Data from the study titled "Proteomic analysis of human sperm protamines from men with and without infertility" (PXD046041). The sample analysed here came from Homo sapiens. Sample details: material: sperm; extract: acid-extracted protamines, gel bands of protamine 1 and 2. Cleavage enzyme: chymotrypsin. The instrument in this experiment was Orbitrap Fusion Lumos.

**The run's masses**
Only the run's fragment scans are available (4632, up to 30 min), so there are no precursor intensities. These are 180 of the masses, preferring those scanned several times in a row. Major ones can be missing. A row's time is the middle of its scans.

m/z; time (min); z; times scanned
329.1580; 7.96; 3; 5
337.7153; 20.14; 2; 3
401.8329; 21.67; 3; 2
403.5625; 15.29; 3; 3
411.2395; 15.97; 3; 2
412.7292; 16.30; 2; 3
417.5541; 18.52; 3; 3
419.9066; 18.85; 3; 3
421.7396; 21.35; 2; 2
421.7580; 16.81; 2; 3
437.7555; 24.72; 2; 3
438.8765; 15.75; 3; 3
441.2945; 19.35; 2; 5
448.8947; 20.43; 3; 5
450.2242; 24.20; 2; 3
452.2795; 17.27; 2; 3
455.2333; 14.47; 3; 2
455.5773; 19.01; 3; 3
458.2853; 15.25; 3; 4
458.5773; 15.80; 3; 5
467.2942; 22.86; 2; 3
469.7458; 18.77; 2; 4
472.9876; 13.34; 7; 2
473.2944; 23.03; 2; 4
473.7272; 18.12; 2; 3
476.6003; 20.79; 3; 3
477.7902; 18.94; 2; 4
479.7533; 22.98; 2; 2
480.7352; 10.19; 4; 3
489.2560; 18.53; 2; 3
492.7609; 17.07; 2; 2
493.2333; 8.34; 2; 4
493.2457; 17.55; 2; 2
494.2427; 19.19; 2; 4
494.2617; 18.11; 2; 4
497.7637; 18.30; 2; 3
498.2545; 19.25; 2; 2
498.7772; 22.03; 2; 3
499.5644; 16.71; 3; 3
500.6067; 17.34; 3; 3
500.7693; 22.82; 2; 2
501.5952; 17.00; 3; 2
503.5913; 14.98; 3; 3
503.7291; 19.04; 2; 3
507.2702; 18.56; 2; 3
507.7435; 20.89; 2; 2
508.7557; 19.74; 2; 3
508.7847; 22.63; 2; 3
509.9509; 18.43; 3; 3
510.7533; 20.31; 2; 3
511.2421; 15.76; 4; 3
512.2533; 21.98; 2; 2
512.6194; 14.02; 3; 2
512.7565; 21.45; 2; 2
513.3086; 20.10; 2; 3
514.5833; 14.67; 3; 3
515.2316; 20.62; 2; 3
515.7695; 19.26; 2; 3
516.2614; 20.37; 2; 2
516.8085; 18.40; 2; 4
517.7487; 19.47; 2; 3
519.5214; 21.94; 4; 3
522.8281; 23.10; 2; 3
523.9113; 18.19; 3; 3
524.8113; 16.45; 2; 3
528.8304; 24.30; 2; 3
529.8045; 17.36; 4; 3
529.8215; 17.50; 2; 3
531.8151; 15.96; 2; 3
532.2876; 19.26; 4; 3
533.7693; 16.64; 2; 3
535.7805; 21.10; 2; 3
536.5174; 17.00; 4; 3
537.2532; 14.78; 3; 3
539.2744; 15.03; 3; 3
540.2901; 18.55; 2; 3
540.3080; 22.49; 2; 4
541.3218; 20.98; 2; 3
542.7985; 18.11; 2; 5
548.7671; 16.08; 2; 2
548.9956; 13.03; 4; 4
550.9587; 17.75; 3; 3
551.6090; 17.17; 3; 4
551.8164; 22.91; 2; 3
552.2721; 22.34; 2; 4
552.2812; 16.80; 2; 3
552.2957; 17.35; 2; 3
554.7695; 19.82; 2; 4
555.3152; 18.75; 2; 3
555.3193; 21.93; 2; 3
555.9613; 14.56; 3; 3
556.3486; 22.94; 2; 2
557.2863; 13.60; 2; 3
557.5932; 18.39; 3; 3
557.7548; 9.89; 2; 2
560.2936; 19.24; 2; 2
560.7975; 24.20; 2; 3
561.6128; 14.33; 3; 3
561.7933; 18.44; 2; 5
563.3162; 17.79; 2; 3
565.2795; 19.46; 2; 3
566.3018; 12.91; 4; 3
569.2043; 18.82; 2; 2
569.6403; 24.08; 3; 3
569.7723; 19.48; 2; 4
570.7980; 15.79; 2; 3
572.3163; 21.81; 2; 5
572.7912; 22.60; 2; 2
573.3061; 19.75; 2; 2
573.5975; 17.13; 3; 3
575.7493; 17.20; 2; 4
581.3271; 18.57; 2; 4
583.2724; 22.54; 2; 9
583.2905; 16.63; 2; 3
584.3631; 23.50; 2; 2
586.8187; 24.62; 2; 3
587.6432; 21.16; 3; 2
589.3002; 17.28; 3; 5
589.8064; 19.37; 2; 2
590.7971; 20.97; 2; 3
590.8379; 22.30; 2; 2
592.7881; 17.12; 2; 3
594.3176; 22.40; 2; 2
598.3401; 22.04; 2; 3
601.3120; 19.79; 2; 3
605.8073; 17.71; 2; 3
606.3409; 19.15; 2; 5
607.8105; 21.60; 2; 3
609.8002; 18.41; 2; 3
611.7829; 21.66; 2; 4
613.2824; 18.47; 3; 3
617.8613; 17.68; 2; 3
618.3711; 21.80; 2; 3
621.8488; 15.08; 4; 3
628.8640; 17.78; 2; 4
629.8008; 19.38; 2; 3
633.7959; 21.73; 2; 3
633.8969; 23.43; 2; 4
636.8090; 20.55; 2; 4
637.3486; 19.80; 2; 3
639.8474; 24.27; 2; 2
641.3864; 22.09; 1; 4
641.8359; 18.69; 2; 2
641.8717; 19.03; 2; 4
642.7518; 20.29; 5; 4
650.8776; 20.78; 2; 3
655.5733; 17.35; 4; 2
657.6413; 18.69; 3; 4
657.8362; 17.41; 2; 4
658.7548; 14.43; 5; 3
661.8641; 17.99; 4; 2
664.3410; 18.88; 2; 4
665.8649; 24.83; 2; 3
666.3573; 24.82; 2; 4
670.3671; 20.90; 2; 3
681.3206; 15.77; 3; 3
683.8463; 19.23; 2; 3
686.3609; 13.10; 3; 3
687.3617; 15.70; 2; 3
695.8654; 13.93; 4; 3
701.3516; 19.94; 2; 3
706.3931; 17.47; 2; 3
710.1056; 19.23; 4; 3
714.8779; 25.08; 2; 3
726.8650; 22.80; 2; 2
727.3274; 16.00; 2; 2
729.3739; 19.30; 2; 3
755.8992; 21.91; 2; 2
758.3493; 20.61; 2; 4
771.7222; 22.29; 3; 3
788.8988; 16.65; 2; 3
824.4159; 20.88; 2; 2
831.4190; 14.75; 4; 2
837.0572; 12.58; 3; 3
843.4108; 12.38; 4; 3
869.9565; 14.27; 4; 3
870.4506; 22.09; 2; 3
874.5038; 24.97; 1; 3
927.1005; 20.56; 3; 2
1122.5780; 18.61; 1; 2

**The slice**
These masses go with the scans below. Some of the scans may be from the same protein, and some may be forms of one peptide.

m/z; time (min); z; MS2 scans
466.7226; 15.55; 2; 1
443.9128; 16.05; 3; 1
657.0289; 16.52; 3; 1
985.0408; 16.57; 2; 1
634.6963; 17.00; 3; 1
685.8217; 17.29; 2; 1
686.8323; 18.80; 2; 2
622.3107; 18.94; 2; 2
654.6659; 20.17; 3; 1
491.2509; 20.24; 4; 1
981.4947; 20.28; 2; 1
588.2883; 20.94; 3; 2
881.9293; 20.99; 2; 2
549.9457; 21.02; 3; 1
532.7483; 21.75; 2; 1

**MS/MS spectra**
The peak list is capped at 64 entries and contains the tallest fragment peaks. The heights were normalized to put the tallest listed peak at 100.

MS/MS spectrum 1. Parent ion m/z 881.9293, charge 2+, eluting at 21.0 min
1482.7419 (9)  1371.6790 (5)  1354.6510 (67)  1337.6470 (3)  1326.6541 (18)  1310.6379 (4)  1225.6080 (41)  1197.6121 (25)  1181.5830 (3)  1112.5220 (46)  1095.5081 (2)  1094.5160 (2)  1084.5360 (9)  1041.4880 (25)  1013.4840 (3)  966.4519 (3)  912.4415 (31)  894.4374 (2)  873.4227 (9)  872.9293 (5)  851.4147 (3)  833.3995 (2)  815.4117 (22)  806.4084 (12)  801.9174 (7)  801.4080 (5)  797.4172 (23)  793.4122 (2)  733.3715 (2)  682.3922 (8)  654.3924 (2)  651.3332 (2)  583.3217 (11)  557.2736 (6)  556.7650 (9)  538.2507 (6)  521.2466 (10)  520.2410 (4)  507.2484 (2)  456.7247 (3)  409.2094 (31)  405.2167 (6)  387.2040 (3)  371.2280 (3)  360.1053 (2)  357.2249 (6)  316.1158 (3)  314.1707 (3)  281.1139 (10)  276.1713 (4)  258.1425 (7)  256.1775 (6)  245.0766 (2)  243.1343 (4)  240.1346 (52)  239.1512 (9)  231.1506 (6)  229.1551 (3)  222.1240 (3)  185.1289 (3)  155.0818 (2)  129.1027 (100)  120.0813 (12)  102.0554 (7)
Candidate peptides:
1) VRTPEVDDEALEKFD - 99%
Ions assigned:
1482.7419 (9)[b13]  1371.6790 (5)[unknown]  1354.6510 (67)[b12]  1337.6470 (3)[unknown]  1326.6541 (18)[a12]  1310.6379 (4)[unknown]  1225.6080 (41)[b11]  1197.6121 (25)[a11]  1181.5830 (3)[unknown]  1112.5220 (46)[b10]  1095.5081 (2)[b10-NH3]  1094.5160 (2)[b10-H2O]  1084.5360 (9)[a10]  1041.4880 (25)[b9]  1013.4840 (3)[unknown]  966.4519 (3)[y8]  912.4415 (31)[b8]  894.4374 (2)[b8-H2O]  873.4227 (9)[precursor-NH3^2]  872.9293 (5)[precursor-H2O^2]  851.4147 (3)[y7]  833.3995 (2)[y7-H2O]  815.4117 (22)[b14^2]  806.4084 (12)[b14-H2O^2]  801.9174 (7)[unknown]  801.4080 (5)[unknown]  797.4172 (23)[b7]  793.4122 (2)[unknown]  733.3715 (2)[unknown]  682.3922 (8)[b6]  654.3924 (2)[a6]  651.3332 (2)[y5]  583.3217 (11)[b5]  557.2736 (6)[unknown]  556.7650 (9)[b10^2]  538.2507 (6)[y4]  521.2466 (10)[b9^2]  520.2410 (4)[y4-H2O]  507.2484 (2)[unknown]  456.7247 (3)[b8^2]  409.2094 (31)[y3]  405.2167 (6)[internal-EKF]  387.2040 (3)[internal-EKF-H2O]  371.2280 (3)[internal-LEK]  360.1053 (2)[internal-DDE]  357.2249 (6)[b3]  316.1158 (3)[internal-DEA]  314.1707 (3)[internal-EAL]  281.1139 (10)[y2]  276.1713 (4)[internal-KF]  258.1425 (7)[unknown]  256.1775 (6)[b2]  245.0766 (2)[internal-DE]  243.1343 (4)[internal-LE]  240.1346 (52)[unknown]  239.1512 (9)[b2-NH3]  231.1506 (6)[unknown]  229.1551 (3)[unknown]  222.1240 (3)[unknown]  185.1289 (3)[internal-AL]  155.0818 (2)[unknown]  129.1027 (100)[unknown]  120.0813 (12)[imm(F)]  102.0554 (7)[imm(E)]

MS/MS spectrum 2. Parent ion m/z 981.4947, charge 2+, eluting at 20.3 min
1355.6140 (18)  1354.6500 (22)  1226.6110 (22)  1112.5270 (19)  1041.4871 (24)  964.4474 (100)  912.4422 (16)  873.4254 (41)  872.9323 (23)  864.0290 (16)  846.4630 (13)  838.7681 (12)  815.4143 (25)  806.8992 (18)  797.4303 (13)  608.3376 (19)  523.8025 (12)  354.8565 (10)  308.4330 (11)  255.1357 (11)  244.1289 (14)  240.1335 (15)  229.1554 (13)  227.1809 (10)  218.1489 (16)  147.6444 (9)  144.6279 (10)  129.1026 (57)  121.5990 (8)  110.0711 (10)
Compared with scan 1, this peptide measures about 199.13 Da heavier. Shared peaks include scan 1's b7, b8, b9, b10, b12 and b14^2. Moved by the same mass: scan 1's y3 to 608.34 (y5 here).
Candidate peptides:
1) VRTPEVDDEALEKFDKA - 90%
Ions assigned:
1355.6140 (18)[unknown]  1354.6500 (22)[b12]  1226.6110 (22)[unknown]  1112.5270 (19)[b10]  1041.4871 (24)[b9]  964.4474 (100)[unknown]  912.4422 (16)[b8]  873.4254 (41)[unknown]  872.9323 (23)[b15^2]  864.0290 (16)[unknown]  846.4630 (13)[unknown]  838.7681 (12)[unknown]  815.4143 (25)[b14^2]  806.8992 (18)[b14-NH3^2]  797.4303 (13)[b7]  608.3376 (19)[y5]  523.8025 (12)[unknown]  354.8565 (10)[unknown]  308.4330 (11)[unknown]  255.1357 (11)[unknown]  244.1289 (14)[unknown]  240.1335 (15)[unknown]  229.1554 (13)[unknown]  227.1809 (10)[unknown]  218.1489 (16)[y2]  147.6444 (9)[unknown]  144.6279 (10)[unknown]  129.1026 (57)[unknown]  121.5990 (8)[unknown]  110.0711 (10)[unknown]

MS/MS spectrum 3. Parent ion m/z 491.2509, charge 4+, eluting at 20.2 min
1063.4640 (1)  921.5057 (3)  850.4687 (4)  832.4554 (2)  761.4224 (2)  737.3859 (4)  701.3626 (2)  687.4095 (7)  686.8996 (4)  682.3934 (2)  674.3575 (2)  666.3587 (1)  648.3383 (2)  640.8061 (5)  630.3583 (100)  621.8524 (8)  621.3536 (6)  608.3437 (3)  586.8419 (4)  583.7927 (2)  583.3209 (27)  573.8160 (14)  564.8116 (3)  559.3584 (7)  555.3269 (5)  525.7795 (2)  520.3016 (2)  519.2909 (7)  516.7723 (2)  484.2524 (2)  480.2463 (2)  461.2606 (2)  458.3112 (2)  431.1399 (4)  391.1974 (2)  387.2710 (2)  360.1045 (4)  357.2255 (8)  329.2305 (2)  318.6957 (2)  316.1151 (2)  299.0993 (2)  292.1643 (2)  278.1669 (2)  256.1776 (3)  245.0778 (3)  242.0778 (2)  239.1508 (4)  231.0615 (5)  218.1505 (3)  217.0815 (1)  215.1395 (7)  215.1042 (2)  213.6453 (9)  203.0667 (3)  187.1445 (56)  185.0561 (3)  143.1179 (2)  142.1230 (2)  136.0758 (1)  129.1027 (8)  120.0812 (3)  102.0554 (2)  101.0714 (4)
Compared with scan 1, the neutral mass is about 199.13 Da heavier. Recurring here: that scan's b2, b3, b5 and b6. Moved by the same mass: scan 1's y2 to 480.25 (y4 here), y3 to 608.34 (y5 here), y4 to 737.39 (y6 here), y5 to 850.47 (y7 here).
Candidate peptides:
1) VRTPEVDDEALEKFDKA - 99%
Ions assigned:
1063.4640 (1)[unknown]  921.5057 (3)[y8]  850.4687 (4)[y7]  832.4554 (2)[y7-H2O]  761.4224 (2)[unknown]  737.3859 (4)[y6]  701.3626 (2)[unknown]  687.4095 (7)[unknown]  686.8996 (4)[unknown]  682.3934 (2)[b6]  674.3575 (2)[unknown]  666.3587 (1)[unknown]  648.3383 (2)[unknown]  640.8061 (5)[y11^2]  630.3583 (100)[unknown]  621.8524 (8)[unknown]  621.3536 (6)[unknown]  608.3437 (3)[y5]  586.8419 (4)[unknown]  583.7927 (2)[unknown]  583.3209 (27)[b5]  573.8160 (14)[unknown]  564.8116 (3)[unknown]  559.3584 (7)[unknown]  555.3269 (5)[a5]  525.7795 (2)[y9^2]  520.3016 (2)[unknown]  519.2909 (7)[internal-KFDK]  516.7723 (2)[y9-H2O^2]  484.2524 (2)[internal-RTPE]  480.2463 (2)[y4]  461.2606 (2)[y8^2]  458.3112 (2)[unknown]  431.1399 (4)[internal-DDEA]  391.1974 (2)[internal-KFD]  387.2710 (2)[unknown]  360.1045 (4)[internal-DDE]  357.2255 (8)[b3]  329.2305 (2)[a3]  318.6957 (2)[unknown]  316.1151 (2)[internal-DEA]  299.0993 (2)[unknown]  292.1643 (2)[b5^2]  278.1669 (2)[unknown]  256.1776 (3)[b2]  245.0778 (3)[unknown]  242.0778 (2)[unknown]  239.1508 (4)[b2-NH3]  231.0615 (5)[unknown]  218.1505 (3)[y2]  217.0815 (1)[unknown]  215.1395 (7)[unknown]  215.1042 (2)[unknown]  213.6453 (9)[unknown]  203.0667 (3)[unknown]  187.1445 (56)[unknown]  185.0561 (3)[unknown]  143.1179 (2)[unknown]  142.1230 (2)[unknown]  136.0758 (1)[unknown]  129.1027 (8)[unknown]  120.0812 (3)[imm(F)]  102.0554 (2)[imm(E)]  101.0714 (4)[unknown]

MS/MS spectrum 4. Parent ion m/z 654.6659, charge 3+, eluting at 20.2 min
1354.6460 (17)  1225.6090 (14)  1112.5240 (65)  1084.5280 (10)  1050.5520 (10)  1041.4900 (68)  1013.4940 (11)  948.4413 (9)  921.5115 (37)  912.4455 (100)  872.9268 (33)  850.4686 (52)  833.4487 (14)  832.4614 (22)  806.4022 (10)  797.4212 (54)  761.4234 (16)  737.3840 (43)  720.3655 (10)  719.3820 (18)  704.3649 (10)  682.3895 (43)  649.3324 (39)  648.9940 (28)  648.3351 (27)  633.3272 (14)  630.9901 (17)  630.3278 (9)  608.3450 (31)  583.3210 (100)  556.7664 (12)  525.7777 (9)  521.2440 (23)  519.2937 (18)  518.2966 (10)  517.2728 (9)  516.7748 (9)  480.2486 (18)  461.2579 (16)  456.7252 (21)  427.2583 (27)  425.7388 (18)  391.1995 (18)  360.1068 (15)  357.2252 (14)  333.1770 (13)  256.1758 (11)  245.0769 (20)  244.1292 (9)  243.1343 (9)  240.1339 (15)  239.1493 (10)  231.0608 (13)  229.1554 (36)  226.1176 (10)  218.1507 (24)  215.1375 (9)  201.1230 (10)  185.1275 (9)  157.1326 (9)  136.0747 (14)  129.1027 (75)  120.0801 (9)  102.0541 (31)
Same neutral mass as scan 2, at another charge and at about the same time. Recurring here: that scan's b7, b8, b9, b10, b12, b15^2, y2 and y5.
Candidate peptides:
1) VRTPEVDDEALEKFDKA - 99%
Ions assigned:
1354.6460 (17)[b12]  1225.6090 (14)[b11]  1112.5240 (65)[b10]  1084.5280 (10)[a10]  1050.5520 (10)[y9]  1041.4900 (68)[b9]  1013.4940 (11)[a9]  948.4413 (9)[unknown]  921.5115 (37)[y8]  912.4455 (100)[b8]  872.9268 (33)[b15^2]  850.4686 (52)[y7]  833.4487 (14)[y7-NH3]  832.4614 (22)[y7-H2O]  806.4022 (10)[b14-H2O^2]  797.4212 (54)[b7]  761.4234 (16)[unknown]  737.3840 (43)[y6]  720.3655 (10)[y6-NH3]  719.3820 (18)[y6-H2O]  704.3649 (10)[unknown]  682.3895 (43)[b6]  649.3324 (39)[precursor-NH3^3 M+1]  648.9940 (28)[precursor-NH3^3]  648.3351 (27)[unknown]  633.3272 (14)[unknown]  630.9901 (17)[unknown]  630.3278 (9)[unknown]  608.3450 (31)[y5]  583.3210 (100)[b5]  556.7664 (12)[b10^2]  525.7777 (9)[y9^2]  521.2440 (23)[b9^2]  519.2937 (18)[internal-KFDK]  518.2966 (10)[internal-LEKF]  517.2728 (9)[y9-H2O^2 M+1]  516.7748 (9)[y9-H2O^2]  480.2486 (18)[y4]  461.2579 (16)[y8^2]  456.7252 (21)[b8^2]  427.2583 (27)[unknown]  425.7388 (18)[y7^2]  391.1995 (18)[internal-KFD]  360.1068 (15)[internal-DDE]  357.2252 (14)[b3]  333.1770 (13)[y3]  256.1758 (11)[b2]  245.0769 (20)[internal-DE]  244.1292 (9)[internal-DK]  243.1343 (9)[internal-LE]  240.1339 (15)[unknown]  239.1493 (10)[b2-NH3]  231.0608 (13)[internal-DD]  229.1554 (36)[unknown]  226.1176 (10)[unknown]  218.1507 (24)[y2]  215.1375 (9)[internal-LE-CO]  201.1230 (10)[y2-NH3]  185.1275 (9)[internal-AL]  157.1326 (9)[internal-AL-CO]  136.0747 (14)[unknown]  129.1027 (75)[unknown]  120.0801 (9)[b2-NH3^2]  102.0541 (31)[imm(E)]

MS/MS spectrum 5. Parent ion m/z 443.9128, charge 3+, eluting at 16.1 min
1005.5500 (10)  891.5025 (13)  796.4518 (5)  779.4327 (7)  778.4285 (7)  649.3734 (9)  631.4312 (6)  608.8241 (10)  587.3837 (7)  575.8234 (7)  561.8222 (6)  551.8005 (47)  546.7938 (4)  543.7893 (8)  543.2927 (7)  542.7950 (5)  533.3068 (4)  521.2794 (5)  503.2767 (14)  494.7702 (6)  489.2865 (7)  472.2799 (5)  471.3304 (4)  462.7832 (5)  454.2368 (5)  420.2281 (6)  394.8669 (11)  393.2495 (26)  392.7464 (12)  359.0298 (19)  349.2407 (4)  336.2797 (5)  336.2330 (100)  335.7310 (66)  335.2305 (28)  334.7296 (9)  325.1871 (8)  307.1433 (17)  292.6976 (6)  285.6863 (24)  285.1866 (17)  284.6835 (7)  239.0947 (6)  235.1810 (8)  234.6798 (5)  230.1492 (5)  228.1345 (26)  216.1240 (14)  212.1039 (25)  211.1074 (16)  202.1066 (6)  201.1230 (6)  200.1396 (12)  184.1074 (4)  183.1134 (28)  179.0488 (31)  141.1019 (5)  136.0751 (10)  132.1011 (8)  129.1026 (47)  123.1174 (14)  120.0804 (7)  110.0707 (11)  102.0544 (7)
Candidate peptides:
1) LNPNLEKTIKC[Carbamidomethyl] - 99%
Ions assigned:
1005.5500 (10)[y8]  891.5025 (13)[y7]  796.4518 (5)[unknown]  779.4327 (7)[unknown]  778.4285 (7)[unknown]  649.3734 (9)[y5]  631.4312 (6)[unknown]  608.8241 (10)[y10^2]  587.3837 (7)[unknown]  575.8234 (7)[unknown]  561.8222 (6)[unknown]  551.8005 (47)[y9^2]  546.7938 (4)[unknown]  543.7893 (8)[y9-NH3^2 M+1]  543.2927 (7)[y9-NH3^2]  542.7950 (5)[y9-H2O^2]  533.3068 (4)[unknown]  521.2794 (5)[y4]  503.2767 (14)[y8^2]  494.7702 (6)[unknown]  489.2865 (7)[unknown]  472.2799 (5)[internal-LEKT]  471.3304 (4)[internal-KTIK]  462.7832 (5)[unknown]  454.2368 (5)[unknown]  420.2281 (6)[y3]  394.8669 (11)[unknown]  393.2495 (26)[unknown]  392.7464 (12)[unknown]  359.0298 (19)[unknown]  349.2407 (4)[unknown]  336.2797 (5)[unknown]  336.2330 (100)[unknown]  335.7310 (66)[unknown]  335.2305 (28)[unknown]  334.7296 (9)[unknown]  325.1871 (8)[b3]  307.1433 (17)[y2]  292.6976 (6)[unknown]  285.6863 (24)[unknown]  285.1866 (17)[unknown]  284.6835 (7)[unknown]  239.0947 (6)[unknown]  235.1810 (8)[unknown]  234.6798 (5)[unknown]  230.1492 (5)[unknown]  228.1345 (26)[b2]  216.1240 (14)[unknown]  212.1039 (25)[unknown]  211.1074 (16)[b2-NH3]  202.1066 (6)[y3-NH3^2]  201.1230 (6)[unknown]  200.1396 (12)[a2]  184.1074 (4)[unknown]  183.1134 (28)[unknown]  179.0488 (31)[y1]  141.1019 (5)[unknown]  136.0751 (10)[unknown]  132.1011 (8)[unknown]  129.1026 (47)[unknown]  123.1174 (14)[unknown]  120.0804 (7)[unknown]  110.0707 (11)[unknown]  102.0544 (7)[imm(E)]

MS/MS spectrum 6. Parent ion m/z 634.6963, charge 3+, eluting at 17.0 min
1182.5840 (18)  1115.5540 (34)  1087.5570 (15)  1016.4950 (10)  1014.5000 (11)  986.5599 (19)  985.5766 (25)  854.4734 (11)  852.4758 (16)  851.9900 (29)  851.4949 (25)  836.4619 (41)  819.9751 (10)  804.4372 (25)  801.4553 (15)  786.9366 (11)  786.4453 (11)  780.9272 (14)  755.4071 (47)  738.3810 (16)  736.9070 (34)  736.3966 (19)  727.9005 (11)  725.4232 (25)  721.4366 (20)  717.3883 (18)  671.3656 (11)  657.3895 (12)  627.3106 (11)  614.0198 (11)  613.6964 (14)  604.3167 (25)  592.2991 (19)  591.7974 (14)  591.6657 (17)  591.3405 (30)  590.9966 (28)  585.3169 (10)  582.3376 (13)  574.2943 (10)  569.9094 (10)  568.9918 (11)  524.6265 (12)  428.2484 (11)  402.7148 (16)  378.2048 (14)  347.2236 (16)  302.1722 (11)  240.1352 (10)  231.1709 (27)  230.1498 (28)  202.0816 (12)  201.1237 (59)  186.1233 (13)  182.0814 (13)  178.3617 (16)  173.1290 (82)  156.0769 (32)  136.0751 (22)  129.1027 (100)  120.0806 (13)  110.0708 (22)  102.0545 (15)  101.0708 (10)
Candidate peptides:
1) TVTKGGIM[Oxidation]LPEKSQGKVL - 90%
Ions assigned:
1182.5840 (18)[unknown]  1115.5540 (34)[unknown]  1087.5570 (15)[unknown]  1016.4950 (10)[unknown]  1014.5000 (11)[unknown]  986.5599 (19)[unknown]  985.5766 (25)[y9]  854.4734 (11)[unknown]  852.4758 (16)[unknown]  851.9900 (29)[y16^2 M+1]  851.4949 (25)[y16^2]  836.4619 (41)[b16^2]  819.9751 (10)[unknown]  804.4372 (25)[b8]  801.4553 (15)[unknown]  786.9366 (11)[unknown]  786.4453 (11)[unknown]  780.9272 (14)[unknown]  755.4071 (47)[unknown]  738.3810 (16)[unknown]  736.9070 (34)[y14^2]  736.3966 (19)[unknown]  727.9005 (11)[y14-H2O^2]  725.4232 (25)[unknown]  721.4366 (20)[unknown]  717.3883 (18)[unknown]  671.3656 (11)[b13-NH3^2]  657.3895 (12)[b7]  627.3106 (11)[internal-PEKSQG]  614.0198 (11)[unknown]  613.6964 (14)[unknown]  604.3167 (25)[unknown]  592.2991 (19)[unknown]  591.7974 (14)[unknown]  591.6657 (17)[unknown]  591.3405 (30)[unknown]  590.9966 (28)[unknown]  585.3169 (10)[unknown]  582.3376 (13)[unknown]  574.2943 (10)[unknown]  569.9094 (10)[unknown]  568.9918 (11)[unknown]  524.6265 (12)[unknown]  428.2484 (11)[unknown]  402.7148 (16)[b8^2]  378.2048 (14)[unknown]  347.2236 (16)[unknown]  302.1722 (11)[b3]  240.1352 (10)[unknown]  231.1709 (27)[y2]  230.1498 (28)[unknown]  202.0816 (12)[unknown]  201.1237 (59)[b2]  186.1233 (13)[unknown]  182.0814 (13)[unknown]  178.3617 (16)[unknown]  173.1290 (82)[a2]  156.0769 (32)[unknown]  136.0751 (22)[unknown]  129.1027 (100)[unknown]  120.0806 (13)[unknown]  110.0708 (22)[unknown]  102.0545 (15)[imm(E)]  101.0708 (10)[imm(Q)]

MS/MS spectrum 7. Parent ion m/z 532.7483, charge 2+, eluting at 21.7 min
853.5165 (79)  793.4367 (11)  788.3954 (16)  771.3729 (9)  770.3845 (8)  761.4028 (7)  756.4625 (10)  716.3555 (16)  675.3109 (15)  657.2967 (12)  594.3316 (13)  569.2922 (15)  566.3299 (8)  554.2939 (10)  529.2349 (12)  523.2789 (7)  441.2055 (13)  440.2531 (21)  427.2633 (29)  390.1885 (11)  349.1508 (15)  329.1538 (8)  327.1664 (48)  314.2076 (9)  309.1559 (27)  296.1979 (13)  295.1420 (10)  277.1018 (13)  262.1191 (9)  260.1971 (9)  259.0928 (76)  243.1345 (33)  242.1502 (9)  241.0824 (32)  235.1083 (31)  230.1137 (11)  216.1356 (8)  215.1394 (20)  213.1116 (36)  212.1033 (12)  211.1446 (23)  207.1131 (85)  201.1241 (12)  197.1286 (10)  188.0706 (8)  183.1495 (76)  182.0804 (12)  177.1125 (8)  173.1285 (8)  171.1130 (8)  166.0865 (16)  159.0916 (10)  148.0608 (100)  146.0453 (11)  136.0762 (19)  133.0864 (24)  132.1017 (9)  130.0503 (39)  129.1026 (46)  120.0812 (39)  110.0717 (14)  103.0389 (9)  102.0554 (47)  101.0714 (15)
Candidate peptides:
1) SFNPTQLEE - 99%
Ions assigned:
853.5165 (79)[unknown]  793.4367 (11)[unknown]  788.3954 (16)[b7]  771.3729 (9)[b7-NH3]  770.3845 (8)[b7-H2O]  761.4028 (7)[unknown]  756.4625 (10)[unknown]  716.3555 (16)[unknown]  675.3109 (15)[b6]  657.2967 (12)[b6-H2O]  594.3316 (13)[unknown]  569.2922 (15)[internal-PTQLE]  566.3299 (8)[unknown]  554.2939 (10)[unknown]  529.2349 (12)[unknown]  523.2789 (7)[unknown]  441.2055 (13)[unknown]  440.2531 (21)[internal-PTQL]  427.2633 (29)[unknown]  390.1885 (11)[y3]  349.1508 (15)[b3]  329.1538 (8)[unknown]  327.1664 (48)[internal-PTQ]  314.2076 (9)[unknown]  309.1559 (27)[internal-PTQ-H2O]  296.1979 (13)[unknown]  295.1420 (10)[unknown]  277.1018 (13)[y2]  262.1191 (9)[unknown]  260.1971 (9)[unknown]  259.0928 (76)[y2-H2O]  243.1345 (33)[unknown]  242.1502 (9)[unknown]  241.0824 (32)[unknown]  235.1083 (31)[b2]  230.1137 (11)[unknown]  216.1356 (8)[unknown]  215.1394 (20)[unknown]  213.1116 (36)[unknown]  212.1033 (12)[unknown]  211.1446 (23)[unknown]  207.1131 (85)[a2]  201.1241 (12)[unknown]  197.1286 (10)[unknown]  188.0706 (8)[unknown]  183.1495 (76)[unknown]  182.0804 (12)[unknown]  177.1125 (8)[unknown]  173.1285 (8)[unknown]  171.1130 (8)[unknown]  166.0865 (16)[unknown]  159.0916 (10)[unknown]  148.0608 (100)[y1]  146.0453 (11)[unknown]  136.0762 (19)[unknown]  133.0864 (24)[unknown]  132.1017 (9)[unknown]  130.0503 (39)[y1-H2O]  129.1026 (46)[unknown]  120.0812 (39)[imm(F)]  110.0717 (14)[unknown]  103.0389 (9)[unknown]  102.0554 (47)[imm(E)]  101.0714 (15)[imm(Q)]

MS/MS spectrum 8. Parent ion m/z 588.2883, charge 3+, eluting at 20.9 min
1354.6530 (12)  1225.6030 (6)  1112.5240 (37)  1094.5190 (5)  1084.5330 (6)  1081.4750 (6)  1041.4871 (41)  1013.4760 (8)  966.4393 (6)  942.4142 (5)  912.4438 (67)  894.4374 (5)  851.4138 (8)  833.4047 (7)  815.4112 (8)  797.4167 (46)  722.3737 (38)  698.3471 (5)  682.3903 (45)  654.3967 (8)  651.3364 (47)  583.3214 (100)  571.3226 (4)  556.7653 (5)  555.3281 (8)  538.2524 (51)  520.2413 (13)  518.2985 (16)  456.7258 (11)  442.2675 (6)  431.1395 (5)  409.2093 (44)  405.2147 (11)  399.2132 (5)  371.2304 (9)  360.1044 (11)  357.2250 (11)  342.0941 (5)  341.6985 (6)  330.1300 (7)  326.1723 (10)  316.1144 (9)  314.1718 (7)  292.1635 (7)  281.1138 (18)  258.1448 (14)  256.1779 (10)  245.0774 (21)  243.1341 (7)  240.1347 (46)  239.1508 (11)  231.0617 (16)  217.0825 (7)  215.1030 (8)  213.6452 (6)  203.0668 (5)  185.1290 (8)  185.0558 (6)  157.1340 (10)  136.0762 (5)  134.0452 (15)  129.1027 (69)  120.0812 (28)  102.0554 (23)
Same neutral mass as scan 1, in a different charge state and at about the same time. Shared peaks include that scan's b12, b14^2, y2, y3, y4, y5, y7 and y8.
Candidate peptides:
1) VRTPEVDDEALEKFD - 99%
Ions assigned:
1354.6530 (12)[b12]  1225.6030 (6)[b11]  1112.5240 (37)[b10]  1094.5190 (5)[b10-H2O]  1084.5330 (6)[a10]  1081.4750 (6)[y9]  1041.4871 (41)[b9]  1013.4760 (8)[unknown]  966.4393 (6)[y8]  942.4142 (5)[unknown]  912.4438 (67)[b8]  894.4374 (5)[b8-H2O]  851.4138 (8)[y7]  833.4047 (7)[y7-H2O]  815.4112 (8)[b14^2]  797.4167 (46)[b7]  722.3737 (38)[y6]  698.3471 (5)[unknown]  682.3903 (45)[b6]  654.3967 (8)[a6]  651.3364 (47)[y5]  583.3214 (100)[b5]  571.3226 (4)[unknown]  556.7653 (5)[b10^2]  555.3281 (8)[a5]  538.2524 (51)[y4]  520.2413 (13)[y4-H2O]  518.2985 (16)[internal-LEKF]  456.7258 (11)[b8^2]  442.2675 (6)[internal-ALEK]  431.1395 (5)[internal-DDEA]  409.2093 (44)[y3]  405.2147 (11)[internal-EKF]  399.2132 (5)[b7^2]  371.2304 (9)[internal-LEK]  360.1044 (11)[internal-DDE]  357.2250 (11)[b3]  342.0941 (5)[internal-DDE-H2O]  341.6985 (6)[b6^2]  330.1300 (7)[internal-VDD]  326.1723 (10)[y5^2]  316.1144 (9)[internal-DEA]  314.1718 (7)[internal-EAL]  292.1635 (7)[b5^2]  281.1138 (18)[y2]  258.1448 (14)[internal-EK]  256.1779 (10)[b2]  245.0774 (21)[internal-DE]  243.1341 (7)[internal-LE]  240.1347 (46)[internal-EK-H2O]  239.1508 (11)[b2-NH3]  231.0617 (16)[internal-DD]  217.0825 (7)[internal-DE-CO]  215.1030 (8)[internal-VD]  213.6452 (6)[unknown]  203.0668 (5)[internal-DD-CO]  185.1290 (8)[internal-AL]  185.0558 (6)[unknown]  157.1340 (10)[internal-AL-CO]  136.0762 (5)[unknown]  134.0452 (15)[y1]  129.1027 (69)[unknown]  120.0812 (28)[imm(F)]  102.0554 (23)[imm(E)]

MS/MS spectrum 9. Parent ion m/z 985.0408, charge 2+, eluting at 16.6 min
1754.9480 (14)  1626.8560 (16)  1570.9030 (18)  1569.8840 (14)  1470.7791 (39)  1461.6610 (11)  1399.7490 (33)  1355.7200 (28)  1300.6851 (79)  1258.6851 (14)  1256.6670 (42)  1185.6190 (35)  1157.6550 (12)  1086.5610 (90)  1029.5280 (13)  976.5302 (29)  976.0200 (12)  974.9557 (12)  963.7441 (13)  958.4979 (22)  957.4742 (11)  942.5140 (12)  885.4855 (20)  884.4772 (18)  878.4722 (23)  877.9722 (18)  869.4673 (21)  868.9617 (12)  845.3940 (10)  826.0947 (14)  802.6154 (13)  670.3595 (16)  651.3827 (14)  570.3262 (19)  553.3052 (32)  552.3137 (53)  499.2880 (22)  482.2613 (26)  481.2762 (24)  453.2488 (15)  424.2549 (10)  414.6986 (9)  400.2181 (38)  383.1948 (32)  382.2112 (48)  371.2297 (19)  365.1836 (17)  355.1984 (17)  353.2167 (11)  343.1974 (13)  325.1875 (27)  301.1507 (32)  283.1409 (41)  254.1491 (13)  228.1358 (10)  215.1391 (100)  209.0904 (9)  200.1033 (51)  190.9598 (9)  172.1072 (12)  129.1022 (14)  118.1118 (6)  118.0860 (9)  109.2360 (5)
Candidate peptides:
1) QATVVAVGSGSKGKGGEIQPV - 99%
Ions assigned:
1754.9480 (14)[b19]  1626.8560 (16)[unknown]  1570.9030 (18)[unknown]  1569.8840 (14)[unknown]  1470.7791 (39)[y16]  1461.6610 (11)[unknown]  1399.7490 (33)[y15]  1355.7200 (28)[unknown]  1300.6851 (79)[y14]  1258.6851 (14)[unknown]  1256.6670 (42)[unknown]  1185.6190 (35)[unknown]  1157.6550 (12)[unknown]  1086.5610 (90)[unknown]  1029.5280 (13)[unknown]  976.5302 (29)[precursor-NH3^2]  976.0200 (12)[precursor-H2O^2]  974.9557 (12)[unknown]  963.7441 (13)[unknown]  958.4979 (22)[unknown]  957.4742 (11)[unknown]  942.5140 (12)[unknown]  885.4855 (20)[y19^2]  884.4772 (18)[y9]  878.4722 (23)[b19^2 M+1]  877.9722 (18)[b19^2]  869.4673 (21)[b19-NH3^2]  868.9617 (12)[b19-H2O^2]  845.3940 (10)[unknown]  826.0947 (14)[unknown]  802.6154 (13)[unknown]  670.3595 (16)[unknown]  651.3827 (14)[b7-H2O]  570.3262 (19)[b6]  553.3052 (32)[b6-NH3]  552.3137 (53)[b6-H2O]  499.2880 (22)[b5]  482.2613 (26)[b5-NH3]  481.2762 (24)[b5-H2O]  453.2488 (15)[unknown]  424.2549 (10)[unknown]  414.6986 (9)[unknown]  400.2181 (38)[b4]  383.1948 (32)[b4-NH3]  382.2112 (48)[b4-H2O]  371.2297 (19)[internal-ATVV]  365.1836 (17)[unknown]  355.1984 (17)[unknown]  353.2167 (11)[unknown]  343.1974 (13)[y3]  325.1875 (27)[y3-H2O]  301.1507 (32)[b3]  283.1409 (41)[b3-H2O]  254.1491 (13)[unknown]  228.1358 (10)[internal-AVG]  215.1391 (100)[y2]  209.0904 (9)[unknown]  200.1033 (51)[b2]  190.9598 (9)[unknown]  172.1072 (12)[a2]  129.1022 (14)[unknown]  118.1118 (6)[unknown]  118.0860 (9)[y1]  109.2360 (5)[unknown]

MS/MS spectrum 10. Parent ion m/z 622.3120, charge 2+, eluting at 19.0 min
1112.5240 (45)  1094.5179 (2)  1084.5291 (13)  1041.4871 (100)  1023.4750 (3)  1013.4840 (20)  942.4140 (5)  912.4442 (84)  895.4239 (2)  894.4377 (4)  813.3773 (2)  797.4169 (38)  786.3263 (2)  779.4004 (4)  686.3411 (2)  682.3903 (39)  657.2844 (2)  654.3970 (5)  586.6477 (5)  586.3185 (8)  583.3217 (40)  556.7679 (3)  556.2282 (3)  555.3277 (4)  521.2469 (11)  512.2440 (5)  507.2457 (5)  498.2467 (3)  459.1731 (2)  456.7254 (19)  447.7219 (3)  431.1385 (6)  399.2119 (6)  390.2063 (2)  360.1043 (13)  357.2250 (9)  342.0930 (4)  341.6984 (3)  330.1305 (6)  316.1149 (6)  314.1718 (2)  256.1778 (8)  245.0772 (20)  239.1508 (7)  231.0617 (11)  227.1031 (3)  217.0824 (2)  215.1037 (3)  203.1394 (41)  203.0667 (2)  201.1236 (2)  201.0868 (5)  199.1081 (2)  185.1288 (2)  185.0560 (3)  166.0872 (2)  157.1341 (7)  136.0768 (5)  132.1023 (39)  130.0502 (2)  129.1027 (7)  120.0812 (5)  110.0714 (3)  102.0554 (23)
Compared with scan 8, this peptide measures about 519.23 Da lighter. Recurring here: that scan's b6^2, b7, b7^2, b8, b8^2, b9, b10 and b10^2. Moved by the same mass: that scan's y5 to 132.10 (y1 here), y6 to 203.14 (y2 here).
Candidate peptides:
1) VRTPEVDDEAL - 99%
Ions assigned:
1112.5240 (45)[b10]  1094.5179 (2)[b10-H2O]  1084.5291 (13)[a10]  1041.4871 (100)[b9]  1023.4750 (3)[b9-H2O]  1013.4840 (20)[unknown]  942.4140 (5)[unknown]  912.4442 (84)[b8]  895.4239 (2)[b8-NH3]  894.4377 (4)[b8-H2O]  813.3773 (2)[unknown]  797.4169 (38)[b7]  786.3263 (2)[unknown]  779.4004 (4)[b7-H2O]  686.3411 (2)[unknown]  682.3903 (39)[b6]  657.2844 (2)[unknown]  654.3970 (5)[a6]  586.6477 (5)[unknown]  586.3185 (8)[unknown]  583.3217 (40)[b5]  556.7679 (3)[b10^2]  556.2282 (3)[internal-PEVDD]  555.3277 (4)[a5]  521.2469 (11)[b9^2]  512.2440 (5)[b9-H2O^2]  507.2457 (5)[unknown]  498.2467 (3)[unknown]  459.1731 (2)[internal-EVDD]  456.7254 (19)[b8^2]  447.7219 (3)[b8-H2O^2]  431.1385 (6)[internal-DDEA]  399.2119 (6)[b7^2]  390.2063 (2)[b7-H2O^2]  360.1043 (13)[internal-DDE]  357.2250 (9)[b3]  342.0930 (4)[internal-DDE-H2O]  341.6984 (3)[b6^2]  330.1305 (6)[internal-VDD]  316.1149 (6)[internal-DEA]  314.1718 (2)[y3-H2O]  256.1778 (8)[b2]  245.0772 (20)[internal-DE]  239.1508 (7)[b2-NH3]  231.0617 (11)[internal-DD]  227.1031 (3)[internal-PE]  217.0824 (2)[internal-DE-CO]  215.1037 (3)[internal-VD]  203.1394 (41)[y2]  203.0667 (2)[internal-DD-CO]  201.1236 (2)[unknown]  201.0868 (5)[internal-EA]  199.1081 (2)[internal-TP]  185.1288 (2)[y2-H2O]  185.0560 (3)[unknown]  166.0872 (2)[unknown]  157.1341 (7)[unknown]  136.0768 (5)[unknown]  132.1023 (39)[y1]  130.0502 (2)[unknown]  129.1027 (7)[unknown]  120.0812 (5)[unknown]  110.0714 (3)[unknown]  102.0554 (23)[imm(E)]

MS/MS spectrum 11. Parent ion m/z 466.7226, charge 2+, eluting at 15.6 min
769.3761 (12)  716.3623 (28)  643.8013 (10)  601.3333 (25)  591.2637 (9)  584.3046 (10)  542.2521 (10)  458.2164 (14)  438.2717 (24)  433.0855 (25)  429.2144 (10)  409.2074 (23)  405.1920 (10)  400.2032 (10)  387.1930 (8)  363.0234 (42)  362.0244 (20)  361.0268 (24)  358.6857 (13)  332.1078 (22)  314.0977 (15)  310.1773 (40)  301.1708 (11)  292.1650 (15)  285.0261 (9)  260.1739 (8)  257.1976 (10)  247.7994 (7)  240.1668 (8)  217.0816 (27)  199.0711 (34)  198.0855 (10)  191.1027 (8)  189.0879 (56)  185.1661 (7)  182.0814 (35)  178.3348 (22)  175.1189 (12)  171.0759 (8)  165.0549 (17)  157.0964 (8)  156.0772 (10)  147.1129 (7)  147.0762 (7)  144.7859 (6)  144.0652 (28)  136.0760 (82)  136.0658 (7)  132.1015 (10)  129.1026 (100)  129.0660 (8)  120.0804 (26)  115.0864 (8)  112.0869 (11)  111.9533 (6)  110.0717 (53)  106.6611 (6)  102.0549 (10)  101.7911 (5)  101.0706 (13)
Candidate peptides:
1) DTDYKKY - 99%
Ions assigned:
769.3761 (12)[unknown]  716.3623 (28)[y5]  643.8013 (10)[unknown]  601.3333 (25)[y4]  591.2637 (9)[unknown]  584.3046 (10)[y4-NH3]  542.2521 (10)[unknown]  458.2164 (14)[unknown]  438.2717 (24)[y3]  433.0855 (25)[unknown]  429.2144 (10)[unknown]  409.2074 (23)[y6^2]  405.1920 (10)[unknown]  400.2032 (10)[y6-H2O^2]  387.1930 (8)[unknown]  363.0234 (42)[unknown]  362.0244 (20)[unknown]  361.0268 (24)[unknown]  358.6857 (13)[y5^2]  332.1078 (22)[b3]  314.0977 (15)[b3-H2O]  310.1773 (40)[y2]  301.1708 (11)[y4^2]  292.1650 (15)[y2-H2O]  285.0261 (9)[unknown]  260.1739 (8)[unknown]  257.1976 (10)[internal-KK]  247.7994 (7)[unknown]  240.1668 (8)[unknown]  217.0816 (27)[b2]  199.0711 (34)[b2-H2O]  198.0855 (10)[unknown]  191.1027 (8)[unknown]  189.0879 (56)[a2]  185.1661 (7)[unknown]  182.0814 (35)[y1]  178.3348 (22)[unknown]  175.1189 (12)[unknown]  171.0759 (8)[unknown]  165.0549 (17)[unknown]  157.0964 (8)[unknown]  156.0772 (10)[unknown]  147.1129 (7)[unknown]  147.0762 (7)[unknown]  144.7859 (6)[unknown]  144.0652 (28)[unknown]  136.0760 (82)[imm(Y)]  136.0658 (7)[unknown]  132.1015 (10)[unknown]  129.1026 (100)[unknown]  129.0660 (8)[unknown]  120.0804 (26)[unknown]  115.0864 (8)[unknown]  112.0869 (11)[unknown]  111.9533 (6)[unknown]  110.0717 (53)[unknown]  106.6611 (6)[unknown]  102.0549 (10)[unknown]  101.7911 (5)[unknown]  101.0706 (13)[unknown]

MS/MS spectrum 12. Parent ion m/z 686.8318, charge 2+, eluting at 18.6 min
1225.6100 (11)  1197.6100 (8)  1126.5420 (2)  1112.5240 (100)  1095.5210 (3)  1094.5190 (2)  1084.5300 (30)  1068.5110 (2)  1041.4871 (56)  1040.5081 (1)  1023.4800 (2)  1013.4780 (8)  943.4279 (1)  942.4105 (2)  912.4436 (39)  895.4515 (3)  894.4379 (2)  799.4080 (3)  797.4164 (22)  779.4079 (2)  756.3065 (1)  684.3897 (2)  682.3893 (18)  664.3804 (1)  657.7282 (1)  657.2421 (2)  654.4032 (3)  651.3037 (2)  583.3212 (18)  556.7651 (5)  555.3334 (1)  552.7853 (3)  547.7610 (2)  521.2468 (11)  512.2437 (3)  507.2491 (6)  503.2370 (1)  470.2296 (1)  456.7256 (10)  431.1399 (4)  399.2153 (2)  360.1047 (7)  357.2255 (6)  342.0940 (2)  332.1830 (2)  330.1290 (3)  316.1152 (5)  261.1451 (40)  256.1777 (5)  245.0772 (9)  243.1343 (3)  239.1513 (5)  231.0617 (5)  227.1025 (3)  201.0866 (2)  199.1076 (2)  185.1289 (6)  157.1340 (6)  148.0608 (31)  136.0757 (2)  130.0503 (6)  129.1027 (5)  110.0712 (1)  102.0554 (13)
Relative to scan 10, this peptide measures about 129.04 Da heavier. Shared peaks include scan 10's b7, b7^2, b8, b8^2, b9, b9^2, b10 and b10^2. Moved by the same mass: that scan's y1 to 261.15 (y2 here), y2 to 332.18 (y3 here).
Candidate peptides:
1) VRTPEVDDEALE - 99%
Ions assigned:
1225.6100 (11)[b11]  1197.6100 (8)[a11]  1126.5420 (2)[unknown]  1112.5240 (100)[b10]  1095.5210 (3)[b10-H2O M+1]  1094.5190 (2)[b10-H2O]  1084.5300 (30)[a10]  1068.5110 (2)[unknown]  1041.4871 (56)[b9]  1040.5081 (1)[unknown]  1023.4800 (2)[b9-H2O]  1013.4780 (8)[unknown]  943.4279 (1)[unknown]  942.4105 (2)[unknown]  912.4436 (39)[b8]  895.4515 (3)[unknown]  894.4379 (2)[b8-H2O]  799.4080 (3)[unknown]  797.4164 (22)[b7]  779.4079 (2)[b7-H2O]  756.3065 (1)[unknown]  684.3897 (2)[unknown]  682.3893 (18)[b6]  664.3804 (1)[b6-H2O]  657.7282 (1)[unknown]  657.2421 (2)[unknown]  654.4032 (3)[unknown]  651.3037 (2)[unknown]  583.3212 (18)[b5]  556.7651 (5)[b10^2]  555.3334 (1)[unknown]  552.7853 (3)[unknown]  547.7610 (2)[b10-H2O^2]  521.2468 (11)[b9^2]  512.2437 (3)[b9-H2O^2]  507.2491 (6)[unknown]  503.2370 (1)[unknown]  470.2296 (1)[unknown]  456.7256 (10)[b8^2]  431.1399 (4)[internal-DDEA]  399.2153 (2)[b7^2]  360.1047 (7)[internal-DDE]  357.2255 (6)[b3]  342.0940 (2)[internal-DDE-H2O]  332.1830 (2)[y3]  330.1290 (3)[internal-VDD]  316.1152 (5)[internal-DEA]  261.1451 (40)[y2]  256.1777 (5)[b2]  245.0772 (9)[internal-DE]  243.1343 (3)[y2-H2O]  239.1513 (5)[b2-NH3]  231.0617 (5)[internal-DD]  227.1025 (3)[internal-PE]  201.0866 (2)[internal-EA]  199.1076 (2)[internal-TP]  185.1289 (6)[internal-AL]  157.1340 (6)[internal-AL-CO]  148.0608 (31)[y1]  136.0757 (2)[unknown]  130.0503 (6)[y1-H2O]  129.1027 (5)[unknown]  110.0712 (1)[unknown]  102.0554 (13)[imm(E)]

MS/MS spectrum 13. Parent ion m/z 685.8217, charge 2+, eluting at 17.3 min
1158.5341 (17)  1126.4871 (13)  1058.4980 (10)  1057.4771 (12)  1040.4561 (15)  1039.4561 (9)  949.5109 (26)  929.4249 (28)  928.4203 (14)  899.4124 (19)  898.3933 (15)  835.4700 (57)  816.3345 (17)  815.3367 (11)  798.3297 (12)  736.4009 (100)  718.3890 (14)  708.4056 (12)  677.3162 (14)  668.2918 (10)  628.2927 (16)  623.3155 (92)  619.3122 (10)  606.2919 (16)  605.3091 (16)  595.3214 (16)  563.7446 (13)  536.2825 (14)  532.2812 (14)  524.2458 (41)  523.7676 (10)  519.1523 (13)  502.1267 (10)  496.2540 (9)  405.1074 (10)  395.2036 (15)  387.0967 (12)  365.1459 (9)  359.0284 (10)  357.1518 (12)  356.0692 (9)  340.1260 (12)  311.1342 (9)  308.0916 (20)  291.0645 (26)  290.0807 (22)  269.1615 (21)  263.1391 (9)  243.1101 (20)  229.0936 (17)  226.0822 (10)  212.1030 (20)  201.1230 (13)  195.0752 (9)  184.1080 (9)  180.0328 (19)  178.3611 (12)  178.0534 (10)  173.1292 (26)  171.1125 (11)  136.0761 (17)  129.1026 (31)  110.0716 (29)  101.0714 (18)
Candidate peptides:
1) NPTQLEEQC[Carbamidomethyl]HI with an M+2 precursor - 75%
Ions assigned:
1158.5341 (17)[unknown]  1126.4871 (13)[unknown]  1058.4980 (10)[unknown]  1057.4771 (12)[unknown]  1040.4561 (15)[y8-NH3 M+1]  1039.4561 (9)[y8-NH3]  949.5109 (26)[unknown]  929.4249 (28)[y7 M+1]  928.4203 (14)[y7]  899.4124 (19)[unknown]  898.3933 (15)[unknown]  835.4700 (57)[unknown]  816.3345 (17)[y6 M+1]  815.3367 (11)[y6]  798.3297 (12)[unknown]  736.4009 (100)[unknown]  718.3890 (14)[unknown]  708.4056 (12)[unknown]  677.3162 (14)[unknown]  668.2918 (10)[y5-H2O]  628.2927 (16)[unknown]  623.3155 (92)[unknown]  619.3122 (10)[unknown]  606.2919 (16)[unknown]  605.3091 (16)[unknown]  595.3214 (16)[unknown]  563.7446 (13)[unknown]  536.2825 (14)[b5-H2O]  532.2812 (14)[unknown]  524.2458 (41)[unknown]  523.7676 (10)[unknown]  519.1523 (13)[unknown]  502.1267 (10)[unknown]  496.2540 (9)[unknown]  405.1074 (10)[unknown]  395.2036 (15)[unknown]  387.0967 (12)[unknown]  365.1459 (9)[unknown]  359.0284 (10)[unknown]  357.1518 (12)[unknown]  356.0692 (9)[unknown]  340.1260 (12)[unknown]  311.1342 (9)[unknown]  308.0916 (20)[unknown]  291.0645 (26)[unknown]  290.0807 (22)[unknown]  269.1615 (21)[y2]  263.1391 (9)[unknown]  243.1101 (20)[unknown]  229.0936 (17)[unknown]  226.0822 (10)[unknown]  212.1030 (20)[b2]  201.1230 (13)[unknown]  195.0752 (9)[b2-NH3]  184.1080 (9)[a2]  180.0328 (19)[unknown]  178.3611 (12)[unknown]  178.0534 (10)[unknown]  173.1292 (26)[unknown]  171.1125 (11)[unknown]  136.0761 (17)[unknown]  129.1026 (31)[unknown]  110.0716 (29)[imm(H)]  101.0714 (18)[imm(Q)]

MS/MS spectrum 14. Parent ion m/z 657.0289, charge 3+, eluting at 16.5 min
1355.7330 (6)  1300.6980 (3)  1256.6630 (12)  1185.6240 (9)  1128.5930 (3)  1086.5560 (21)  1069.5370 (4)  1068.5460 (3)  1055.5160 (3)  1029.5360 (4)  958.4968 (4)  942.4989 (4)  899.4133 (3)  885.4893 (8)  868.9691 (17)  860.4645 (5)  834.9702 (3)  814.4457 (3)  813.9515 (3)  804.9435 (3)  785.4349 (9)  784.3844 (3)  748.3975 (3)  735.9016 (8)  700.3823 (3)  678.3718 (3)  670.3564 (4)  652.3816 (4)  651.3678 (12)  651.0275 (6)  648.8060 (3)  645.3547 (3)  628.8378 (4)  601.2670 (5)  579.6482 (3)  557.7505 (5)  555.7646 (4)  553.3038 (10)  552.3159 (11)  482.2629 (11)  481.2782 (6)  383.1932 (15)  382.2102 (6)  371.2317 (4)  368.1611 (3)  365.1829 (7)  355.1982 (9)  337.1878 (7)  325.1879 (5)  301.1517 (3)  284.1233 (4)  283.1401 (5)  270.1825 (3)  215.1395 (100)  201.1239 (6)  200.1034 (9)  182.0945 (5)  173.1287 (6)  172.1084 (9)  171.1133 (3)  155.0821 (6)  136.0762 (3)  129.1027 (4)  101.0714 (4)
Same neutral mass as scan 9, at another charge and at about the same time. The peaks in common include scan 9's b2, b3, y2, y14 and y19^2.
Candidate peptides:
1) QATVVAVGSGSKGKGGEIQPV - 90%
Ions assigned:
1355.7330 (6)[unknown]  1300.6980 (3)[y14]  1256.6630 (12)[unknown]  1185.6240 (9)[unknown]  1128.5930 (3)[unknown]  1086.5560 (21)[unknown]  1069.5370 (4)[unknown]  1068.5460 (3)[unknown]  1055.5160 (3)[unknown]  1029.5360 (4)[unknown]  958.4968 (4)[unknown]  942.4989 (4)[unknown]  899.4133 (3)[unknown]  885.4893 (8)[y19^2]  868.9691 (17)[b19-H2O^2]  860.4645 (5)[unknown]  834.9702 (3)[y18^2]  814.4457 (3)[b18^2 M+1]  813.9515 (3)[b18^2]  804.9435 (3)[b18-H2O^2]  785.4349 (9)[y17^2]  784.3844 (3)[unknown]  748.3975 (3)[b17-H2O^2]  735.9016 (8)[y16^2]  700.3823 (3)[y15^2]  678.3718 (3)[unknown]  670.3564 (4)[unknown]  652.3816 (4)[unknown]  651.3678 (12)[precursor-H2O^3 M+1]  651.0275 (6)[precursor-H2O^3]  648.8060 (3)[unknown]  645.3547 (3)[unknown]  628.8378 (4)[unknown]  601.2670 (5)[unknown]  579.6482 (3)[unknown]  557.7505 (5)[unknown]  555.7646 (4)[unknown]  553.3038 (10)[b6-NH3]  552.3159 (11)[b6-H2O]  482.2629 (11)[b5-NH3]  481.2782 (6)[b5-H2O]  383.1932 (15)[b4-NH3]  382.2102 (6)[b4-H2O]  371.2317 (4)[internal-ATVV]  368.1611 (3)[unknown]  365.1829 (7)[unknown]  355.1982 (9)[unknown]  337.1878 (7)[unknown]  325.1879 (5)[y3-H2O]  301.1517 (3)[b3]  284.1233 (4)[b3-NH3]  283.1401 (5)[b3-H2O]  270.1825 (3)[internal-VVA]  215.1395 (100)[y2]  201.1239 (6)[internal-TV]  200.1034 (9)[b2]  182.0945 (5)[b2-H2O]  173.1287 (6)[internal-TV-CO]  172.1084 (9)[a2]  171.1133 (3)[internal-VA]  155.0821 (6)[unknown]  136.0762 (3)[unknown]  129.1027 (4)[unknown]  101.0714 (4)[a1]

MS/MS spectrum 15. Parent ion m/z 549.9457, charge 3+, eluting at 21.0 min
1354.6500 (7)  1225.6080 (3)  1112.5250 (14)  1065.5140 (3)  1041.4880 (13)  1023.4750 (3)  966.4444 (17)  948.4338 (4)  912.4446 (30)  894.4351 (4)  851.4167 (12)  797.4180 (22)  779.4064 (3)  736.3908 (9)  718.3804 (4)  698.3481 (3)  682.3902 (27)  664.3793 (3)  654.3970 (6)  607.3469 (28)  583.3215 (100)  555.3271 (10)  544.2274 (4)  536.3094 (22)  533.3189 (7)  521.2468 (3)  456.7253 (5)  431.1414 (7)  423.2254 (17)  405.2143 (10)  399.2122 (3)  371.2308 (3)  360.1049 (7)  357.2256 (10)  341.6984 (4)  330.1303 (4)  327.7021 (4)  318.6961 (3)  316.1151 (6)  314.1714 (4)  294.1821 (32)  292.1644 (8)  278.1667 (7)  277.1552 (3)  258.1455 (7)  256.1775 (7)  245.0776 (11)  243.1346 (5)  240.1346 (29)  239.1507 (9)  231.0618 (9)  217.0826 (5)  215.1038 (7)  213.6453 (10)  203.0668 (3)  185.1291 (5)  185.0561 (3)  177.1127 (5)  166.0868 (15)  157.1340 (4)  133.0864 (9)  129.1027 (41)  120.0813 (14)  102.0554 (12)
Against scan 8, this peptide measures about 115.03 Da lighter. Recurring here: that scan's b7, b7^2, b8, b8^2, b9, b10, b11 and b12. Moved by the same mass: that scan's y2 to 166.09 (y1 here), y3 to 294.18 (y2 here), y4 to 423.23 (y3 here), y5 to 536.31 (y4 here), y6 to 607.35 (y5 here).
Candidate peptides:
1) VRTPEVDDEALEKF - 99%
Ions assigned:
1354.6500 (7)[b12]  1225.6080 (3)[b11]  1112.5250 (14)[b10]  1065.5140 (3)[y9]  1041.4880 (13)[b9]  1023.4750 (3)[b9-H2O]  966.4444 (17)[y8]  948.4338 (4)[y8-H2O]  912.4446 (30)[b8]  894.4351 (4)[b8-H2O]  851.4167 (12)[y7]  797.4180 (22)[b7]  779.4064 (3)[b7-H2O]  736.3908 (9)[y6]  718.3804 (4)[y6-H2O]  698.3481 (3)[unknown]  682.3902 (27)[b6]  664.3793 (3)[b6-H2O]  654.3970 (6)[a6]  607.3469 (28)[y5]  583.3215 (100)[b5]  555.3271 (10)[a5]  544.2274 (4)[unknown]  536.3094 (22)[y4]  533.3189 (7)[unknown]  521.2468 (3)[b9^2]  456.7253 (5)[b8^2]  431.1414 (7)[internal-DDEA]  423.2254 (17)[y3]  405.2143 (10)[y3-H2O]  399.2122 (3)[b7^2]  371.2308 (3)[internal-LEK]  360.1049 (7)[internal-DDE]  357.2256 (10)[b3]  341.6984 (4)[b6^2]  330.1303 (4)[internal-VDD]  327.7021 (4)[unknown]  318.6961 (3)[unknown]  316.1151 (6)[internal-DEA]  314.1714 (4)[internal-EAL]  294.1821 (32)[y2]  292.1644 (8)[b5^2]  278.1667 (7)[unknown]  277.1552 (3)[y2-NH3]  258.1455 (7)[internal-EK]  256.1775 (7)[b2]  245.0776 (11)[internal-DE]  243.1346 (5)[internal-LE]  240.1346 (29)[internal-EK-H2O]  239.1507 (9)[b2-NH3]  231.0618 (9)[internal-DD]  217.0826 (5)[internal-DE-CO]  215.1038 (7)[internal-VD]  213.6453 (10)[unknown]  203.0668 (3)[internal-DD-CO]  185.1291 (5)[internal-AL]  185.0561 (3)[unknown]  177.1127 (5)[unknown]  166.0868 (15)[y1]  157.1340 (4)[internal-AL-CO]  133.0864 (9)[unknown]  129.1027 (41)[unknown]  120.0813 (14)[imm(F)]  102.0554 (12)[imm(E)]

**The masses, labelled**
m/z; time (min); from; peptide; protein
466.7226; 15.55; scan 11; DTDYKKY; LGB of Bos taurus, a contaminant
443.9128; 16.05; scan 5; LNPNLEKTIKC[Carbamidomethyl]; LYZL4
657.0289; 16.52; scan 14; QATVVAVGSGSKGKGGEIQPV; HSPE1
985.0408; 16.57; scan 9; QATVVAVGSGSKGKGGEIQPV; HSPE1
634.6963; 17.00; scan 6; TVTKGGIM[Oxidation]LPEKSQGKVL; HSPE1
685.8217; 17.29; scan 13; NPTQLEEQC[Carbamidomethyl]HI with an M+2 precursor (uncertain); LGB of Bos taurus, a contaminant, if the peptide is right
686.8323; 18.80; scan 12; VRTPEVDDEALE; LGB of Bos taurus, a contaminant
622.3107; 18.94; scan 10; VRTPEVDDEAL; LGB of Bos taurus, a contaminant
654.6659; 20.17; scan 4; VRTPEVDDEALEKFDKA; LGB of Bos taurus, a contaminant
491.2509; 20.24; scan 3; VRTPEVDDEALEKFDKA; LGB of Bos taurus, a contaminant
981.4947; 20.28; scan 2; VRTPEVDDEALEKFDKA; LGB of Bos taurus, a contaminant
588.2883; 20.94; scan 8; VRTPEVDDEALEKFD; LGB of Bos taurus, a contaminant
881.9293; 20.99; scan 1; VRTPEVDDEALEKFD; LGB of Bos taurus, a contaminant
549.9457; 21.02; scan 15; VRTPEVDDEALEKF; LGB of Bos taurus, a contaminant
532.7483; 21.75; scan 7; SFNPTQLEE; LGB of Bos taurus, a contaminant

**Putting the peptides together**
- Scans 1, 2, 3, 4, 7, 8, 10, 11, 12 and 15: 7 peptides of Beta-lactoglobulin (LGB, P02754, Bos taurus), a common contaminant. These scans cover residues 112-118, 139-155 and 166-174 of its 178 residues. Scan 13 may belong here too.
- Scans 6, 9 and 14: 2 peptides of 10 kDa heat shock protein, mitochondrial (HSPE1, P61604). These scans cover residues 25-63 of its 102 residues.